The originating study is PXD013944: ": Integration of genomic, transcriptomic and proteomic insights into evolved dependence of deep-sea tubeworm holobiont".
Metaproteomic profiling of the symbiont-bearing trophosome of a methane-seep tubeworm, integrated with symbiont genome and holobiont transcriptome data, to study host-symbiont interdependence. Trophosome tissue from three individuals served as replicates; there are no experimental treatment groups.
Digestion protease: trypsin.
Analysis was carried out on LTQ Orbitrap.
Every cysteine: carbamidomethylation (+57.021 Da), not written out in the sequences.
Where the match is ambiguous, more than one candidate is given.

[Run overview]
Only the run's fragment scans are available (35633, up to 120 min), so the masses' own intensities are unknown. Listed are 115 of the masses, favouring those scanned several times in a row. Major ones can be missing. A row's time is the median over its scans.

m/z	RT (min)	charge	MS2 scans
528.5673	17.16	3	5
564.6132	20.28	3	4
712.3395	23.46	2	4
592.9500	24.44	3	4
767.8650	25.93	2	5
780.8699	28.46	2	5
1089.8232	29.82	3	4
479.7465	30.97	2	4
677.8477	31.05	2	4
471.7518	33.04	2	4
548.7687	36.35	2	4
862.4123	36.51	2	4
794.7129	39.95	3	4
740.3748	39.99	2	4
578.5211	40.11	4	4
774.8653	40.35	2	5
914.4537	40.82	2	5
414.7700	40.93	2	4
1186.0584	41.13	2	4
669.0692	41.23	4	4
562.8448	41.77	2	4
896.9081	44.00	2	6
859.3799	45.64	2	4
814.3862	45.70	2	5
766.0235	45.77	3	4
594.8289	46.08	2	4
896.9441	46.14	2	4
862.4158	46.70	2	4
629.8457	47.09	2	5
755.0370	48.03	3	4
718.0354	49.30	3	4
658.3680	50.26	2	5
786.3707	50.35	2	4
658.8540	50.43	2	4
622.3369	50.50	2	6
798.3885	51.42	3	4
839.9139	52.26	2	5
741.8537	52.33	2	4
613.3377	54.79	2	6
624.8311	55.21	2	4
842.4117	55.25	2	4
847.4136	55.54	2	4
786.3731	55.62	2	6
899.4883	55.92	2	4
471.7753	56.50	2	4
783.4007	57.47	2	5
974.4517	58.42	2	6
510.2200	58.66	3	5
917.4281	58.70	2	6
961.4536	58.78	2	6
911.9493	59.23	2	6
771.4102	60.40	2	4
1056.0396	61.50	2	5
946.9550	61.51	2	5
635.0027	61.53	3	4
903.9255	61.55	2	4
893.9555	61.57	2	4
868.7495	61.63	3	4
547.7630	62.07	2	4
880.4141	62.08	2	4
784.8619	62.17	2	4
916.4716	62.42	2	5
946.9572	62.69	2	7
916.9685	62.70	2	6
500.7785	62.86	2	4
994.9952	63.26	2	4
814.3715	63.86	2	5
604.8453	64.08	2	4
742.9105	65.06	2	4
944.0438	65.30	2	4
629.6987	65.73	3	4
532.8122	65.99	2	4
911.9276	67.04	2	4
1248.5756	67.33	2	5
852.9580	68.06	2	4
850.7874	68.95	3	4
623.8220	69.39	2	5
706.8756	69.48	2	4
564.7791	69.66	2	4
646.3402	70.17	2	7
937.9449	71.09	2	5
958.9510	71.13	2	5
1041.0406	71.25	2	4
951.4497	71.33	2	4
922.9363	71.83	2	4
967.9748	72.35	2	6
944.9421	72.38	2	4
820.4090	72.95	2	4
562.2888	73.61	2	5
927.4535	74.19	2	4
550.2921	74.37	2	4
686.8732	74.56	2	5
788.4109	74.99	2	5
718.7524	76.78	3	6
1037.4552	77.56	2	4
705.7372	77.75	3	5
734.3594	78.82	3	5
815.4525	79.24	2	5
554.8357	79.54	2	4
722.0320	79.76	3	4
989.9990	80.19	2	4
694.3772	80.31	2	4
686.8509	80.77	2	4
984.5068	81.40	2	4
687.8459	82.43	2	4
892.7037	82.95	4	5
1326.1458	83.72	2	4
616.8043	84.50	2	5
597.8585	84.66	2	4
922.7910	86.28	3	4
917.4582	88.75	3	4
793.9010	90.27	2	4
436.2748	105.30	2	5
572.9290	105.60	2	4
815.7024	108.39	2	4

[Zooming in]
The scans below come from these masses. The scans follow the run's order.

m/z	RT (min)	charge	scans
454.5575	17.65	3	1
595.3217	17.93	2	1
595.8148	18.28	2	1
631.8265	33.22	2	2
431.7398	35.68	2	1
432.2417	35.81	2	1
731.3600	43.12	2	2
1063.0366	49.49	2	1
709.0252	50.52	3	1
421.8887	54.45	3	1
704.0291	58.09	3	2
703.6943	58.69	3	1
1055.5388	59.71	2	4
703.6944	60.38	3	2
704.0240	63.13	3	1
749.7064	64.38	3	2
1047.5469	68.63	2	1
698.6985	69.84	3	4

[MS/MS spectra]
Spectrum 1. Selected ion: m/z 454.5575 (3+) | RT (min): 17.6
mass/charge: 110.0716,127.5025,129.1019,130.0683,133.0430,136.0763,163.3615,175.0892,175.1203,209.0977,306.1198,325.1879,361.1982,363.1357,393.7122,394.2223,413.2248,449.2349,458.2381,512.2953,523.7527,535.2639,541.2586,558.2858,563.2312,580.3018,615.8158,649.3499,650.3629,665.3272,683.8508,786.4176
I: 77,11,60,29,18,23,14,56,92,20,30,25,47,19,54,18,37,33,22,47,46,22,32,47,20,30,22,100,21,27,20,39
Candidates:
#1 MALMEHHVTHR | 99%
Assignments: 649.3499 = y5, 175.1203 = y1, 110.0716 = Imm-H, 175.0892 = a2, 393.7122 = y6^2, 512.2953 = y4, 523.7527 = y8^2, 786.4176 = y6, 413.2248 = y3, 449.2349 = y7-H2O^2, 580.3018 = y9^2, 325.1879 = y5^2, 458.2381 = y7^2, 615.8158 = y10^2

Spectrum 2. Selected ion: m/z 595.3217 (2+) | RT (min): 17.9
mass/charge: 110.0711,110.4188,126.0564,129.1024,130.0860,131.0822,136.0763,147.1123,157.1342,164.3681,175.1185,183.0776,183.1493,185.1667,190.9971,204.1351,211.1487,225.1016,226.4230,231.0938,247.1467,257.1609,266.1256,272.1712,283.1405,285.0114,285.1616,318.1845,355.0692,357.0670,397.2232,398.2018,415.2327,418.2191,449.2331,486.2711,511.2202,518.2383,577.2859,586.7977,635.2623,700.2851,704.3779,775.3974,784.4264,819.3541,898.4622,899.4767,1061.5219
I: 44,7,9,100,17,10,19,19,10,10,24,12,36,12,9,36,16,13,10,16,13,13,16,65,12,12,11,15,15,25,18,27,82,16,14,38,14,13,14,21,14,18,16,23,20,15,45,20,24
Candidates:
#1 KYNGIQAPNGK | 99%
Assignments: 129.1024 = y1-H2O, 415.2327 = y4, 898.4622 = y9, 486.2711 = y5, 204.1351 = y2, 398.2018 = y4-NH3, 1061.5219 = y10, 775.3974 = b7, 586.7977 = parent-NH3^2, 784.4264 = y8, 147.1123 = y1, 136.0763 = Imm-Y, 130.0860 = y1-NH3, 704.3779 = b6, 283.1405 = internal APN

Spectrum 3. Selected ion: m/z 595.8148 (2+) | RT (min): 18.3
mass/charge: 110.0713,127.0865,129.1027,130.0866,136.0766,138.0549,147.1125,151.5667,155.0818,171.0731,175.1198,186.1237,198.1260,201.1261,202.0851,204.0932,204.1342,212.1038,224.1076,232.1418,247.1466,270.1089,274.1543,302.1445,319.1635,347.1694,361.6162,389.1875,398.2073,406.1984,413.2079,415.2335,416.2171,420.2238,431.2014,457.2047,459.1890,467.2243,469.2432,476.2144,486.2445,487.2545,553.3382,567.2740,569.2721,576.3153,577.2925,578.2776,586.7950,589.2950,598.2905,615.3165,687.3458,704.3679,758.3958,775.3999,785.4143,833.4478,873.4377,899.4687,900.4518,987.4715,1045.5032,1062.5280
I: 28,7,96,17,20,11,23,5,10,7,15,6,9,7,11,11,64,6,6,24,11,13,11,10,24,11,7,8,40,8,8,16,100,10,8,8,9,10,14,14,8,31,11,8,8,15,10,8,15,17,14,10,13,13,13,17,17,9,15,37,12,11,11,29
Against scan 2, this peptide measures about 0.99 Da heavier. Shared peaks include that scan's b6, b7, y1 and y2. Moved by the same mass: that scan's y4 to 416.2171, y5 to 487.2545, y8 to 785.4143, y9 to 899.4687, y10 to 1062.5280.
Candidates:
#1 KYNGIQAPN[+0.9840]GK | 99%
Assignments: 416.2171 = y4, 129.1027 = y1-H2O, 204.1342 = y2, 398.2073 = y4-H2O, 899.4687 = y9, 487.2545 = y5, 1062.5280 = y10, 319.1635 = y3, 147.1125 = y1, 136.0766 = Imm-Y, 775.3999 = b7, 785.4143 = y8, 130.0866 = y1-NH3, 576.3153 = b5, 586.7950 = parent-H2O^2, 598.2905 = y6-NH3, 270.1089 = internal PN[+0.9840]G, 687.3458 = b6-NH3, 704.3679 = b6, 758.3958 = b7-NH3, 987.4715 = b9, 274.1543 = b2-H2O, 1045.5032 = y10-NH3, 615.3165 = y6, 389.1875 = b3-NH3, 186.1237 = y2-H2O

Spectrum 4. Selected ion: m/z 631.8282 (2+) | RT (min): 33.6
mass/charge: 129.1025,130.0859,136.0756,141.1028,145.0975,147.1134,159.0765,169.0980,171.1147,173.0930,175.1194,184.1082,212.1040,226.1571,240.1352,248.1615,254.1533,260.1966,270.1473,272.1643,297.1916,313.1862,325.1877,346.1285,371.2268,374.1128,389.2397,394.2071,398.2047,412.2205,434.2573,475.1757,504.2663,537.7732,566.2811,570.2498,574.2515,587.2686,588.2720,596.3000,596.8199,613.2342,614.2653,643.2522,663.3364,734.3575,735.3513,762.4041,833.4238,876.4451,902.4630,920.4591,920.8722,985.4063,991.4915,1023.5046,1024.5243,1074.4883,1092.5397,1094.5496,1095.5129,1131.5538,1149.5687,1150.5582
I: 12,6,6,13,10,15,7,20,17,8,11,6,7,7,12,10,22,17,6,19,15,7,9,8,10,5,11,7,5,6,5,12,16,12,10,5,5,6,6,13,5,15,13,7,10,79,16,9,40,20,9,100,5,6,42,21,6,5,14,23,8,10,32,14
Candidates:
#1 LGTASVTEDELK | 99%
Assignments: 920.4591 = y8, 734.3575 = y6, 991.4915 = y9, 833.4238 = y7, 1149.5687 = y11, 254.1533 = b3-H2O, 272.1643 = b3, 260.1966 = y2, 171.1147 = b2, 504.2663 = y4, 147.1134 = y1, 1092.5397 = y10, 129.1025 = y1-H2O, 537.7732 = y10-H2O^2, 389.2397 = y3, 371.2268 = y3-H2O, 566.2811 = y11-H2O^2, 1131.5538 = y11-H2O, 145.0975 = internal TA-CO, 325.1877 = b4-H2O, 173.0930 = internal TA, 159.0765 = internal GT, 412.2205 = b5-H2O, 130.0859 = y1-NH3

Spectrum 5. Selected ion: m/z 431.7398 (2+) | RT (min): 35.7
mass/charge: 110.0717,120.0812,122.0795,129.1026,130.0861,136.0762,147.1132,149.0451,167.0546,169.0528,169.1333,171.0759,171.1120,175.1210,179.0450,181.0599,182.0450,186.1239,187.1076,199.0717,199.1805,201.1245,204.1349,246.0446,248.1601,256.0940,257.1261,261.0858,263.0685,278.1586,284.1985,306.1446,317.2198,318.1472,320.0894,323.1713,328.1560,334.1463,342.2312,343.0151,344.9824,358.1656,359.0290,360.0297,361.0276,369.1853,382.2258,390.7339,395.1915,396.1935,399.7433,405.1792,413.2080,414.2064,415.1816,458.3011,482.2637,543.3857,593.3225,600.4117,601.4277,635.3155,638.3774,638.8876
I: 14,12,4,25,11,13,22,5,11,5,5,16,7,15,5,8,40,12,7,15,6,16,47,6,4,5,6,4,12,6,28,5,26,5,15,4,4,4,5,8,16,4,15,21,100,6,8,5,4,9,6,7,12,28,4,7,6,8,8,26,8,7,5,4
Candidates:
#1 DM[+15.9949]GLLIGK | 99%
Assignments: 204.1349 = y2, 284.1985 = internal GLL, 317.2198 = y3, 600.4117 = y6, 129.1026 = y1-H2O, 147.1132 = y1, 199.0717 = b2-CH4SO, 320.0894 = b3, 186.1239 = y2-H2O, 263.0685 = b2, 130.0861 = y1-NH3, 543.3857 = y5, 187.1076 = y2-NH3, 482.2637 = b5-CH4SO, 399.7433 = parent-CH4SO^2, 256.0940 = b3-CH4SO, 318.1472 = internal M[+15.9949]GL

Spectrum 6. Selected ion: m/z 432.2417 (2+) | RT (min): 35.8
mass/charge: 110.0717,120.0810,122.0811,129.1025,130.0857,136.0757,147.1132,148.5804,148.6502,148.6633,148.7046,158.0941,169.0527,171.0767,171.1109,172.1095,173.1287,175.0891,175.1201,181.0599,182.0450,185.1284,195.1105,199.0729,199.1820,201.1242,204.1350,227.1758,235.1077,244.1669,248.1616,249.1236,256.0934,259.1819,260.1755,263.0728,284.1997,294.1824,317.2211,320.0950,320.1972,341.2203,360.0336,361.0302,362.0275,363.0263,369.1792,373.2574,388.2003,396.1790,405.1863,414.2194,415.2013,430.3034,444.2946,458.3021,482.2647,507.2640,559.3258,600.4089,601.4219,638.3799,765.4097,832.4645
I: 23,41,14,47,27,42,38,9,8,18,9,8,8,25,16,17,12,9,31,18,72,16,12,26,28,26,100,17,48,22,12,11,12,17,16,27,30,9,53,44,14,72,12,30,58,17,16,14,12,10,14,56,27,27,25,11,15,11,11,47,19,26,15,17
Candidates:
#1 DM[+15.9949]GLLIGK picked at isotope +1 | 99%
Assignments: 204.1350 = y2, 317.2211 = y3, 129.1025 = y1-H2O, 600.4089 = y6, 320.0950 = b3, 147.1132 = y1, 284.1997 = internal GLL, 130.0857 = y1-NH3, 430.3034 = y4, 263.0728 = b2, 199.0729 = b2-CH4SO, 369.1792 = b4-CH4SO, 482.2647 = b5-CH4SO, 256.0934 = b3-CH4SO

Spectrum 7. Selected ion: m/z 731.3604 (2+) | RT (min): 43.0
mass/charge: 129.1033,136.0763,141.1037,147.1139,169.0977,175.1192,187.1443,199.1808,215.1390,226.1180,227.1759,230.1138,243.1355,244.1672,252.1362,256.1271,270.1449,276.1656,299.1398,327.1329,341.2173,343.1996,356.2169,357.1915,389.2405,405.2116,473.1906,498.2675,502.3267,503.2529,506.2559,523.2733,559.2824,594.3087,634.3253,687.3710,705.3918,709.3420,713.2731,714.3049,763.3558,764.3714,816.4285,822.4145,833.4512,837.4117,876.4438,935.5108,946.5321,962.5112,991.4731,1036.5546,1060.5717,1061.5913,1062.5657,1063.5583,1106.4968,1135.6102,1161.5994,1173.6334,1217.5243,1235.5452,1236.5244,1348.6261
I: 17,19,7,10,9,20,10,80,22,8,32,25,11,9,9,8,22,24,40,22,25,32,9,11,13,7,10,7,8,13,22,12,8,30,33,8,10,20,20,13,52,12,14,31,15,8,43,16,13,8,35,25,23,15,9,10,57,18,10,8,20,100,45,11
Candidates:
#1 LLEDDLEQTETR | 99%
Assignments: 1235.5452 = y10, 199.1808 = a2, 1106.4968 = y9, 763.3558 = y6, 876.4438 = y7, 991.4731 = y8, 634.3253 = y5, 227.1759 = b2, 230.1138 = internal QT, 276.1656 = y2, 506.2559 = y4, 215.1390 = internal LE-CO, 1217.5243 = y10-H2O, 175.1192 = y1, 1348.6261 = y11, 243.1355 = internal LE, 473.1906 = internal LEDD, 356.2169 = b3, 405.2116 = y3

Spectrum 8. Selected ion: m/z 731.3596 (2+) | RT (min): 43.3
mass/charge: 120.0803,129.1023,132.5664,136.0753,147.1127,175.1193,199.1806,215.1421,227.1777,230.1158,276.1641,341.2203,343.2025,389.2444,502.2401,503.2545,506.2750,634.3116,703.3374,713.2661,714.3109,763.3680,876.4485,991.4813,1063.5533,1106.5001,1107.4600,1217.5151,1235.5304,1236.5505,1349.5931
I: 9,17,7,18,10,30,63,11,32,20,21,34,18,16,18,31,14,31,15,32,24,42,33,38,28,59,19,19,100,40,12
The same precursor as scan 7 and at about the same time. Shared peaks include that scan's y1, y2, y5, y6, y7, y8, y9 and y10.
Candidates:
#1 LLEDDLEQTETR | 99%
Assignments: 1235.5304 = y10, 199.1806 = a2, 1106.5001 = y9, 763.3680 = y6, 991.4813 = y8, 876.4485 = y7, 227.1777 = b2, 634.3116 = y5, 175.1193 = y1, 276.1641 = y2, 230.1158 = internal QT, 1217.5151 = y10-H2O

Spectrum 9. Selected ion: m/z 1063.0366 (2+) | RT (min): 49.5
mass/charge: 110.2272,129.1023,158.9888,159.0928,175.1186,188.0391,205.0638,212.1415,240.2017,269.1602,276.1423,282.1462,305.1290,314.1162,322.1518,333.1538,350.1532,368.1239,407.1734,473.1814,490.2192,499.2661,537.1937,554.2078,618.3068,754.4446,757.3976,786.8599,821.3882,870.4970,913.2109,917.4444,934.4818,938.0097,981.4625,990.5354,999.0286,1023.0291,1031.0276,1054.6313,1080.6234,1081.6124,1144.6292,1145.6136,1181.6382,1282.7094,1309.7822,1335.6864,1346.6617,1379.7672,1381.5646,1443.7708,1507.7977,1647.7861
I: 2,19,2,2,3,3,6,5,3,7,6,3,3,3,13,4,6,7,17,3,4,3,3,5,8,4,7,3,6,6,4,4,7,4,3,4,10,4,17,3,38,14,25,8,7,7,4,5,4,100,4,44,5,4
Candidates:
#1 WYGM[+15.9949]KPTTPIISGGM[+15.9949]NALR | 90%
Assignments: 1379.7672 = y14-CH4SO, 1443.7708 = y14, 1080.6234 = y11-CH4SO, 1144.6292 = y11, 407.1734 = b3, 322.1518 = a2, 618.3068 = b5-CH4SO, 757.3976 = y8-CH4SO, 1282.7094 = y13-CH4SO, 934.4818 = y9, 350.1532 = b2, 821.3882 = y8, 554.2078 = b4, 917.4444 = y9-NH3, 981.4625 = b8, 175.1186 = y1, 159.0928 = Imm-W

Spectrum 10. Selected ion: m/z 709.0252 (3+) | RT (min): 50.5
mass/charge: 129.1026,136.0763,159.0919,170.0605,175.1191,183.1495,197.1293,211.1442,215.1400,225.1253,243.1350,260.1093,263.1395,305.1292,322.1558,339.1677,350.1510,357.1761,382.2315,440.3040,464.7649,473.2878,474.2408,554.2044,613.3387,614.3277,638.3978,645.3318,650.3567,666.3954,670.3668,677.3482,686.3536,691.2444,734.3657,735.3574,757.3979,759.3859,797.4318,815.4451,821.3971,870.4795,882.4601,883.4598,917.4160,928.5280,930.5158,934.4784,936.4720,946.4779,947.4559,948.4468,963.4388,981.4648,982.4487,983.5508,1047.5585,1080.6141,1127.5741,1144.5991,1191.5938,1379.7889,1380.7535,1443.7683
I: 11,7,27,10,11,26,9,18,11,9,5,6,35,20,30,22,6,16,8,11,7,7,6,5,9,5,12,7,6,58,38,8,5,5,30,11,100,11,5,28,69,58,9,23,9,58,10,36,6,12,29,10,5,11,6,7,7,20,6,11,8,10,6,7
Same neutral mass as scan 9, at another charge. Shared peaks include that scan's b2, b4, b8, y1, y8, y9 and y14.
Candidates:
#1 WYGM[+15.9949]KPTTPIISGGM[+15.9949]NALR | 99%
Assignments: 757.3979 = y8-CH4SO, 821.3971 = y8, 870.4795 = y9-CH4SO, 670.3668 = y7-CH4SO, 934.4784 = y9, 322.1558 = a2, 734.3657 = y7, 159.0919 = Imm-W, 339.1677 = y6^2, 1080.6141 = y11-CH4SO, 1144.5991 = y11, 175.1191 = y1, 981.4648 = b8, 1191.5938 = b10, 677.3482 = y6, 473.2878 = y4, 1047.5585 = y10, 136.0763 = Imm-Y, 1443.7683 = y14, 1127.5741 = y11-NH3, 350.1510 = b2, 474.2408 = internal M[+15.9949]KPT, 614.3277 = y12-H2O^2, 963.4388 = b8-H2O, 554.2044 = b4

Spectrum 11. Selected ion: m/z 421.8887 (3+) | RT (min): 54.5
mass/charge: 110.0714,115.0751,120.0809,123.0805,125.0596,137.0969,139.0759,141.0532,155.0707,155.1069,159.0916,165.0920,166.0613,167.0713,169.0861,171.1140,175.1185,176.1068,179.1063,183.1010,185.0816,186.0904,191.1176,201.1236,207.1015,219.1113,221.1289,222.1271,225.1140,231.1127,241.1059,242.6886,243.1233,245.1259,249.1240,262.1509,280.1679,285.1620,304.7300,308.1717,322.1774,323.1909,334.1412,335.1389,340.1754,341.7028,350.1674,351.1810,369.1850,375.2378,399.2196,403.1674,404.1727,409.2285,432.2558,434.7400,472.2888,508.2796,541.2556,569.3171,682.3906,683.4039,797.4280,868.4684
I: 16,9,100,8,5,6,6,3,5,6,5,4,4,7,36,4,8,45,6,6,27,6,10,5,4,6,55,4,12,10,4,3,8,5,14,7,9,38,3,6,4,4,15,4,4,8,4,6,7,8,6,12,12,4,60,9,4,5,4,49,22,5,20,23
Candidates:
#1 FTFADIHGISR | 99%
Assignments: 120.0809 = Imm-F, 432.2558 = y4, 221.1289 = a2, 569.3171 = y5, 285.1620 = y5^2, 868.4684 = y8, 682.3906 = y6, 797.4280 = y7, 110.0714 = Imm-H, 334.1412 = internal FAD, 249.1240 = b2, 191.1176 = internal FA-CO, 231.1127 = b2-H2O, 434.7400 = y8^2, 175.1185 = y1, 341.7028 = y6^2, 375.2378 = y3, 262.1509 = y2, 219.1113 = internal FA, 308.1717 = internal IHG, 399.2196 = y7^2, 245.1259 = y2-NH3, 201.1236 = internal IS, 508.2796 = y9^2, 171.1140 = internal GI

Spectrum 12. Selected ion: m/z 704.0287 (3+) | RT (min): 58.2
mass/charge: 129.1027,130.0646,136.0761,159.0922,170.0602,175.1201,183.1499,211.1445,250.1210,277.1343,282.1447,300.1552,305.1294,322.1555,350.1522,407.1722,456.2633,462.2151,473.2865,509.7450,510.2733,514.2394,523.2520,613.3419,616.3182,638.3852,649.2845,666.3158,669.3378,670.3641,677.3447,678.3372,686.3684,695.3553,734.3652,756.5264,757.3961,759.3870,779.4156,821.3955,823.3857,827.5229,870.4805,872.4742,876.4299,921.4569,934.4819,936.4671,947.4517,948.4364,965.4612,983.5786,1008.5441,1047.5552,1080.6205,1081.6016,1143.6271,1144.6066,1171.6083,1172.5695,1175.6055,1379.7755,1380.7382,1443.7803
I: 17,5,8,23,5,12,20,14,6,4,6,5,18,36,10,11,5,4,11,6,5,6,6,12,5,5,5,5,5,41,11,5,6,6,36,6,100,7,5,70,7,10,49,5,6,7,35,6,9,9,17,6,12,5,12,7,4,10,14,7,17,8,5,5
Candidates:
#1 WYGMKPTTPIISGGM[+15.9949]NALR picked at isotope +1 | 99%
Assignments: 757.3961 = y8-CH4SO, 821.3955 = y8, 870.4805 = y9-CH4SO, 670.3641 = y7-CH4SO, 734.3652 = y7, 322.1555 = a2, 934.4819 = y9, 159.0922 = Imm-W, 183.1499 = internal PI-CO, 1175.6055 = b10, 965.4612 = b8, 211.1445 = internal PI, 613.3419 = y6-CH4SO, 175.1201 = y1, 1080.6205 = y11-CH4SO, 407.1722 = b3, 473.2865 = y4, 677.3447 = y6, 350.1522 = b2, 1144.6066 = y11, 948.4364 = b8-NH3, 947.4517 = b8-H2O, 136.0761 = Imm-Y, 1379.7755 = y14-CH4SO, 282.1447 = internal PTT-H2O, 523.2520 = b9-NH3^2, 300.1552 = internal PTT, 666.3158 = b5, 1047.5552 = y10, 649.2845 = b5-NH3, 456.2633 = y4-NH3, 1443.7803 = y14

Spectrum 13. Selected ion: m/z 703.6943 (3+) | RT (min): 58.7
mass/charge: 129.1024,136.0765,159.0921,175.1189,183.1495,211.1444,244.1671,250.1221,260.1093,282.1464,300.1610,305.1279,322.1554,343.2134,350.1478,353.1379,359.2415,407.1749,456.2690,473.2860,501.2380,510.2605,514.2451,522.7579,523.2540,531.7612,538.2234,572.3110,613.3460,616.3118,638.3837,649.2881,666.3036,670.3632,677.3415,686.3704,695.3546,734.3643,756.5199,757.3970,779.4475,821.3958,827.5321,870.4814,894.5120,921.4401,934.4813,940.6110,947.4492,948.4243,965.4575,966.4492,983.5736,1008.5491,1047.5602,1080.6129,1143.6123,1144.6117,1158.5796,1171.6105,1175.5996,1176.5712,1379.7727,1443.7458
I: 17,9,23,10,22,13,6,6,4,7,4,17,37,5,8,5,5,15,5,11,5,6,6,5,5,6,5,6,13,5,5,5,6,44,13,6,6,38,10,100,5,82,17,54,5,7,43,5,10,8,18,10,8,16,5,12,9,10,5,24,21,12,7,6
Relative to scan 10, this peptide measures about 15.99 Da lighter. The peaks in common include scan 10's y4, y6, y7, y8, y9, y10, y11 and y14. Moved by the same mass: scan 10's b8 to 965.4575, b10 to 1175.5996.
Candidates:
#1 WYGMKPTTPIISGGM[+15.9949]NALR | 99%
Assignments: 757.3970 = y8-CH4SO, 821.3958 = y8, 870.4814 = y9-CH4SO, 670.3632 = y7-CH4SO, 934.4813 = y9, 734.3643 = y7, 322.1554 = a2, 159.0921 = Imm-W, 183.1495 = internal PI-CO, 1175.5996 = b10, 965.4575 = b8, 407.1749 = b3, 211.1444 = internal PI, 613.3460 = y6-CH4SO, 677.3415 = y6, 1080.6129 = y11-CH4SO, 473.2860 = y4, 175.1189 = y1, 947.4492 = b8-H2O, 1144.6117 = y11, 136.0765 = Imm-Y, 350.1478 = b2, 948.4243 = b8-NH3, 1379.7727 = y14-CH4SO, 531.7612 = b9^2, 1443.7458 = y14, 666.3036 = b5, 1158.5796 = b10-NH3, 649.2881 = b5-NH3, 523.2540 = b9-NH3^2, 522.7579 = b9-H2O^2, 1047.5602 = y10, 359.2415 = y3

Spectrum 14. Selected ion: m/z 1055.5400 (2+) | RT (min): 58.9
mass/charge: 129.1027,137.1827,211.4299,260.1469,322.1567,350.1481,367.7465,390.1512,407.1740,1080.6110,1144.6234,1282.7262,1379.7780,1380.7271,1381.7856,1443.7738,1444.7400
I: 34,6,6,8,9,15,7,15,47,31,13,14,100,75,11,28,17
Candidates:
#1 WYGMKPTTPIISGGM[+15.9949]NALR picked at isotope +1 | 60%
Assignments: 407.1740 = b3, 1080.6110 = y11-CH4SO, 1443.7738 = y14, 350.1481 = b2, 1144.6234 = y11, 322.1567 = a2

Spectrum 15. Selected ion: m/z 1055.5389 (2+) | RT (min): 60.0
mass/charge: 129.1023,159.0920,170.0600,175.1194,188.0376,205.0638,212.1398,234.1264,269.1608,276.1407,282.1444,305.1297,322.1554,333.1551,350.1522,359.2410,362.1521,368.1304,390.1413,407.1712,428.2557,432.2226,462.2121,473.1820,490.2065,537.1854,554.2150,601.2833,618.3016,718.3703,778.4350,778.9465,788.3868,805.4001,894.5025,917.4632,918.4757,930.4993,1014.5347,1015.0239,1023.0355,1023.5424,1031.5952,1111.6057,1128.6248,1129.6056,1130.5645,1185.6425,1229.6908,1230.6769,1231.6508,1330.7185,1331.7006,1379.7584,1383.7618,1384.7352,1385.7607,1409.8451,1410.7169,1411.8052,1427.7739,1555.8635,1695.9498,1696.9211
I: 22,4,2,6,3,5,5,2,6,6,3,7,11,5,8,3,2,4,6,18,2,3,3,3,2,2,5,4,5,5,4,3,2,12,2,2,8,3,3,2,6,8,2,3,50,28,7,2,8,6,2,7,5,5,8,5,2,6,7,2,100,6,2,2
Candidates:
#1 WYGM[+15.9949]KPTTPIISGGMNALR picked at isotope +1 | 99%
Assignments: 1427.7739 = y14, 1128.6248 = y11, 407.1712 = b3, 805.4001 = y8, 322.1554 = a2, 350.1522 = b2, 1023.5424 = parent-CH4SO^2 isotope, 918.4757 = y9, 1330.7185 = y13, 1555.8635 = y15, 175.1194 = y1, 276.1407 = internal M[+15.9949]K, 1023.0355 = parent-CH4SO^2, 618.3016 = b5-CH4SO, 205.0638 = internal GM[+15.9949], 718.3703 = y7, 1384.7352 = b13-CH4SO, 554.2150 = b4, 778.4350 = y15^2, 368.1304 = internal YGM[+15.9949], 159.0920 = Imm-W, 359.2410 = y3, 1014.5347 = y10-NH3, 1111.6057 = y11-NH3, 490.2065 = b4-CH4SO

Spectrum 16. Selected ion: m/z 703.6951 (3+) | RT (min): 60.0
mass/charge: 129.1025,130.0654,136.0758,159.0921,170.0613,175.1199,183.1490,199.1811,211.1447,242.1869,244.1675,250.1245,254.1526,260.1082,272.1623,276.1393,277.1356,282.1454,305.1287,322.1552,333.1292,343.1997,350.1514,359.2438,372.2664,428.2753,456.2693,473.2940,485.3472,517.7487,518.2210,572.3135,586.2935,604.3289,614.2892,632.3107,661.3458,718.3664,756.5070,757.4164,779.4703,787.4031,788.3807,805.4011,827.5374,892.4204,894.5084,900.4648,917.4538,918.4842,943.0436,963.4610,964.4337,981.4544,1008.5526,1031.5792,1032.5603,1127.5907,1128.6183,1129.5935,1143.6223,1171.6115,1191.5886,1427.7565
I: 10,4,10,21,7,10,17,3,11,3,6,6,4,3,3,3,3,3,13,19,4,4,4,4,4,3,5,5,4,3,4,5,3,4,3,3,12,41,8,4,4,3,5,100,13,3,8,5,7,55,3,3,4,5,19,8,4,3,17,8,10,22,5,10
The same precursor as scan 13. A modification may sit on another residue here, which would move the fragments between the two sites. The peaks in common include scan 13's b2, y1 and y3.
Candidates:
#1 WYGM[+15.9949]KPTTPIISGGMNALR | 99%
Assignments: 805.4011 = y8, 918.4842 = y9, 718.3664 = y7, 159.0921 = Imm-W, 322.1552 = a2, 183.1490 = internal PI-CO, 1128.6183 = y11, 661.3458 = y6, 211.1447 = internal PI, 1427.7565 = y14, 136.0758 = Imm-Y, 175.1199 = y1, 1031.5792 = y10, 917.4538 = b8-CH4SO, 981.4544 = b8, 900.4648 = y9-H2O, 788.3807 = y8-NH3, 1191.5886 = b10, 359.2438 = y3, 350.1514 = b2, 964.4337 = b8-NH3, 604.3289 = y5, 1127.5907 = b10-CH4SO, 276.1393 = internal M[+15.9949]K

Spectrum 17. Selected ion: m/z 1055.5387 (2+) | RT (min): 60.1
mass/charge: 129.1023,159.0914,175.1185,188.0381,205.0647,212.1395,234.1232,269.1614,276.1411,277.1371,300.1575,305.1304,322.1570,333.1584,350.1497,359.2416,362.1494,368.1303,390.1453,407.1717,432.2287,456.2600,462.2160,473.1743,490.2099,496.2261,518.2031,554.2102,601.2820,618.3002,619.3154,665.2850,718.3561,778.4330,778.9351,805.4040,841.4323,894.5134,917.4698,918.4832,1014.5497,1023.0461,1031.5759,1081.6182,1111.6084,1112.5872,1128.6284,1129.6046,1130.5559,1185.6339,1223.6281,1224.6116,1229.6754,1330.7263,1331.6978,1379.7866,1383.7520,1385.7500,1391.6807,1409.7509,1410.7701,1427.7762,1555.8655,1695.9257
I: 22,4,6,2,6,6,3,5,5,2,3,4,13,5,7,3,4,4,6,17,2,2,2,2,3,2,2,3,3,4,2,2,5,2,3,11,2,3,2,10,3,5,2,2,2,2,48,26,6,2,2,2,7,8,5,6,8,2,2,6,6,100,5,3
Candidates:
#1 WYGM[+15.9949]KPTTPIISGGMNALR picked at isotope +1 | 99%
Assignments: 1427.7762 = y14, 1128.6284 = y11, 407.1717 = b3, 322.1570 = a2, 805.4040 = y8, 918.4832 = y9, 1330.7263 = y13, 350.1497 = b2, 1229.6754 = y12, 205.0647 = internal GM[+15.9949], 175.1185 = y1, 1409.7509 = y14-H2O, 276.1411 = internal M[+15.9949]K, 333.1584 = internal GM[+15.9949]K, 1555.8655 = y15, 718.3561 = y7, 368.1303 = internal YGM[+15.9949], 159.0914 = Imm-W, 490.2099 = b4-CH4SO, 554.2102 = b4, 359.2416 = y3, 300.1575 = internal PTT, 1014.5497 = y10-NH3, 1695.9257 = y17-CH4SO, 778.9351 = y15^2 isotope, 1031.5759 = y10, 778.4330 = y15^2, 1111.6084 = y11-NH3, 456.2600 = y4-NH3, 665.2850 = b5-NH3, 1391.6807 = b12, 496.2261 = internal YGM[+15.9949]K

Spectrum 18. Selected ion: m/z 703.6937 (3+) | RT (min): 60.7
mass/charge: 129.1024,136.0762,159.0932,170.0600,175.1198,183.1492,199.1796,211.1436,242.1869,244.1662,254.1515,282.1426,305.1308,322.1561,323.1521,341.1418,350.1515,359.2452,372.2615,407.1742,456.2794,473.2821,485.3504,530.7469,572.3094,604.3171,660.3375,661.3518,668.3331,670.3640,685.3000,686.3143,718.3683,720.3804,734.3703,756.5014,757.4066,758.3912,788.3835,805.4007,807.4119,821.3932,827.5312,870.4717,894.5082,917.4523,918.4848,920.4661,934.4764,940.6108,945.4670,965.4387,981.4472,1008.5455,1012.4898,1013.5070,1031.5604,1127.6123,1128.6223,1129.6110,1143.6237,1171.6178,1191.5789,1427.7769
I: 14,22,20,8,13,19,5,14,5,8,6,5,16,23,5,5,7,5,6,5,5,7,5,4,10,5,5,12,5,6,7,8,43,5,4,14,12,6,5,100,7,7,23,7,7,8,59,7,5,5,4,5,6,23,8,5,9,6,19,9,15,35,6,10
The same precursor as scan 13, but 2 min later. A modification may sit on another residue here, which would move the fragments between the two sites. Shared peaks include that scan's b2, b3, y1, y3 and y4.
Candidates:
#1 WYGM[+15.9949]KPTTPIISGGMNALR | 99%
Assignments: 805.4007 = y8, 918.4848 = y9, 718.3683 = y7, 322.1561 = a2, 136.0762 = Imm-Y, 159.0932 = Imm-W, 183.1492 = internal PI-CO, 1128.6223 = y11, 211.1436 = internal PI, 175.1198 = y1, 661.3518 = y6, 1427.7769 = y14, 1031.5604 = y10, 917.4523 = b8-CH4SO, 350.1515 = b2, 473.2821 = y4, 1191.5789 = b10, 981.4472 = b8, 359.2452 = y3, 788.3835 = y8-NH3, 604.3171 = y5, 407.1742 = b3, 530.7469 = b9-H2O^2

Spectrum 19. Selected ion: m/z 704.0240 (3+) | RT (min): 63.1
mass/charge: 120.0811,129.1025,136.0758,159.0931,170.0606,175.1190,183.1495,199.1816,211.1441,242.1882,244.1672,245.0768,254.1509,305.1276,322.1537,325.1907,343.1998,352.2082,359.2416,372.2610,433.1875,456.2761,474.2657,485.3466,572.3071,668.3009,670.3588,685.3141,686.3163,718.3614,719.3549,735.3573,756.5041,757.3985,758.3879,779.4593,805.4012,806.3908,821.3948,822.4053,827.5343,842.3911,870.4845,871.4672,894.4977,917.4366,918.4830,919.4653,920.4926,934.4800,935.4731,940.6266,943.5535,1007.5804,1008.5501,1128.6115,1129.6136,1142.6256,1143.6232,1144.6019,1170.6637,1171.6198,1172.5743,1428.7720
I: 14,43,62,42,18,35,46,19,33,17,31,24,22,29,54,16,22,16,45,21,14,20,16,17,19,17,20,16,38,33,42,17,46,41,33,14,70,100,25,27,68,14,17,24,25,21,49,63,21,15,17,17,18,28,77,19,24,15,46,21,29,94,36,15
Relative to scan 16, this peptide measures about 0.99 Da heavier. The peaks in common include scan 16's y1 and y3. Shifted by that mass: that scan's y7 to 719.3549, y8 to 806.3908, y9 to 919.4653, y11 to 1129.6136, y14 to 1428.7720.
Candidates:
#1 WYGM[+15.9949]KPTTPIISGGMN[+0.9840]ALR | 90%
Assignments: 806.3908 = y8, 919.4653 = y9, 136.0758 = Imm-Y, 322.1537 = a2, 359.2416 = y3, 719.3549 = y7, 159.0931 = Imm-W, 175.1190 = y1, 1129.6136 = y11, 474.2657 = y4, 1428.7720 = y14

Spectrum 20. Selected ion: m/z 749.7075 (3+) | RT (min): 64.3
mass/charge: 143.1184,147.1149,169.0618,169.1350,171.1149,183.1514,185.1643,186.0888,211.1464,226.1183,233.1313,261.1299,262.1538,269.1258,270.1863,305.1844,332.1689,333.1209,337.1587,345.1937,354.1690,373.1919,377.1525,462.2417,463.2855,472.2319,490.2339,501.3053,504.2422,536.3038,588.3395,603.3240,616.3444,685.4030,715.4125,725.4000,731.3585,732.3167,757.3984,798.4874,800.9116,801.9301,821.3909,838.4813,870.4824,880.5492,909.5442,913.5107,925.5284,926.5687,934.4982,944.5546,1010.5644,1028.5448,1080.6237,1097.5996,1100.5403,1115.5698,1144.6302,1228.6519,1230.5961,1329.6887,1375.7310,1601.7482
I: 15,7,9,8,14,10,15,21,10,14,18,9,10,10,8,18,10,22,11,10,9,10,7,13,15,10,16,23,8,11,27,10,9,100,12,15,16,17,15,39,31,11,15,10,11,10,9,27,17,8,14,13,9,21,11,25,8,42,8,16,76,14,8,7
Candidates:
#1 GQM[+15.9949]IAEPGAFMSTALHSPVTGK picked at isotope +1 | 99%
Assignments: 800.9116 = y16^2, 588.3395 = y6, 1097.5996 = y11, 501.3053 = y5, 333.1209 = b3, 186.0888 = b2, 305.1844 = y3, 1228.6519 = y12, 725.4000 = y7, 821.3909 = b16-NH3^2, 226.1183 = internal PGA, 373.1919 = internal PGAF, 838.4813 = y8, 332.1689 = internal M[+15.9949]IA, 269.1258 = b3-CH4SO, 169.0618 = b2-NH3, 1010.5644 = y10, 1375.7310 = y13, 147.1149 = y1

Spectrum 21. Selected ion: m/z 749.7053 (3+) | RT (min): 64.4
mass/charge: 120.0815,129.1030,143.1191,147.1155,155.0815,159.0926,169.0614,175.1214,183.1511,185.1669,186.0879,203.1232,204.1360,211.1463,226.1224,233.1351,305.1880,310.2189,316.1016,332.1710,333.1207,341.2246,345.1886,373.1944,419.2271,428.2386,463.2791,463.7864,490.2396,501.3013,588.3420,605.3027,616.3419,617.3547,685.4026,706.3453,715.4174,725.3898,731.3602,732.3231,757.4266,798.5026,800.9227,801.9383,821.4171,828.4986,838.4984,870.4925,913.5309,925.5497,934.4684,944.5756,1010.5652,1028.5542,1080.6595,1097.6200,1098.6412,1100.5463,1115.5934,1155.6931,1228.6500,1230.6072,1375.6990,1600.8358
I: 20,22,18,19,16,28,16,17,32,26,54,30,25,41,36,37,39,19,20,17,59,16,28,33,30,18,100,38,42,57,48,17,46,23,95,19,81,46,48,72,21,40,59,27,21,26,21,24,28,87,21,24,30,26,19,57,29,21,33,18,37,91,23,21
Candidates:
#1 GQM[+15.9949]IAEPGAFMSTALHSPVTGK picked at isotope +1 | 99%
Assignments: 333.1207 = b3, 800.9227 = y16^2, 1097.6200 = y11, 501.3013 = y5, 186.0879 = b2, 588.3420 = y6, 725.3898 = y7, 305.1880 = y3, 1228.6500 = y12, 226.1224 = internal PGA, 1010.5652 = y10, 204.1360 = y2, 1375.6990 = y13, 129.1030 = y1-H2O, 1600.8358 = y16, 838.4984 = y8, 316.1016 = b3-NH3, 120.0815 = Imm-F, 147.1155 = y1, 169.0614 = b2-NH3

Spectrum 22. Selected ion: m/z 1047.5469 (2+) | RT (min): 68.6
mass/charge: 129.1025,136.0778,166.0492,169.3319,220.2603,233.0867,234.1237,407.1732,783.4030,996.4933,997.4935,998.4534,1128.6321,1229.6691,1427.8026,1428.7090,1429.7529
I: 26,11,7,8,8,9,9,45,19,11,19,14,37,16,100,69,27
Candidates:
#1 WYGMKPTTPIISGGMNALR picked at isotope +1 | 60%
Assignments: 407.1732 = b3, 1128.6321 = y11, 1229.6691 = y12, 136.0778 = Imm-Y

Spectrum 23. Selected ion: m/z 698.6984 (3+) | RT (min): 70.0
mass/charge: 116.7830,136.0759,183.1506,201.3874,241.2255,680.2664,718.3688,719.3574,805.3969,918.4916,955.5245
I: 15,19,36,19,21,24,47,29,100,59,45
Candidates:
#1 WYGMKPTTPIISGGMNALR picked at isotope +1 | 60%
Assignments: 805.3969 = y8, 918.4916 = y9, 718.3688 = y7, 136.0759 = Imm-Y

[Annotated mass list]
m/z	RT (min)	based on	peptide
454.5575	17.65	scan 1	MALMEHHVTHR
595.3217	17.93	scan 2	KYNGIQAPNGK
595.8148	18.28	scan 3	KYNGIQAPN[+0.9840]GK
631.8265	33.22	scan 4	LGTASVTEDELK
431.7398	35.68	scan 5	DM[+15.9949]GLLIGK
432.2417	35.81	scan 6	DM[+15.9949]GLLIGK picked at isotope +1
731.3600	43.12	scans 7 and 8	LLEDDLEQTETR
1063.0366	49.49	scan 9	WYGM[+15.9949]KPTTPIISGGM[+15.9949]NALR
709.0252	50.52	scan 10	WYGM[+15.9949]KPTTPIISGGM[+15.9949]NALR
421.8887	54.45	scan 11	FTFADIHGISR
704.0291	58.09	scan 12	WYGMKPTTPIISGGM[+15.9949]NALR picked at isotope +1
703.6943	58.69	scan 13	WYGMKPTTPIISGGM[+15.9949]NALR
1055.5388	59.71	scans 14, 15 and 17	WYGM[+15.9949]KPTTPIISGGMNALR picked at isotope +1
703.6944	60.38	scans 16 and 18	WYGM[+15.9949]KPTTPIISGGMNALR
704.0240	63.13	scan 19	WYGM[+15.9949]KPTTPIISGGMN[+0.9840]ALR
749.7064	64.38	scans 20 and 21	GQM[+15.9949]IAEPGAFMSTALHSPVTGK picked at isotope +1
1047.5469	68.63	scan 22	WYGMKPTTPIISGGMNALR picked at isotope +1 (uncertain)
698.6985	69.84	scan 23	WYGMKPTTPIISGGMNALR picked at isotope +1 (uncertain)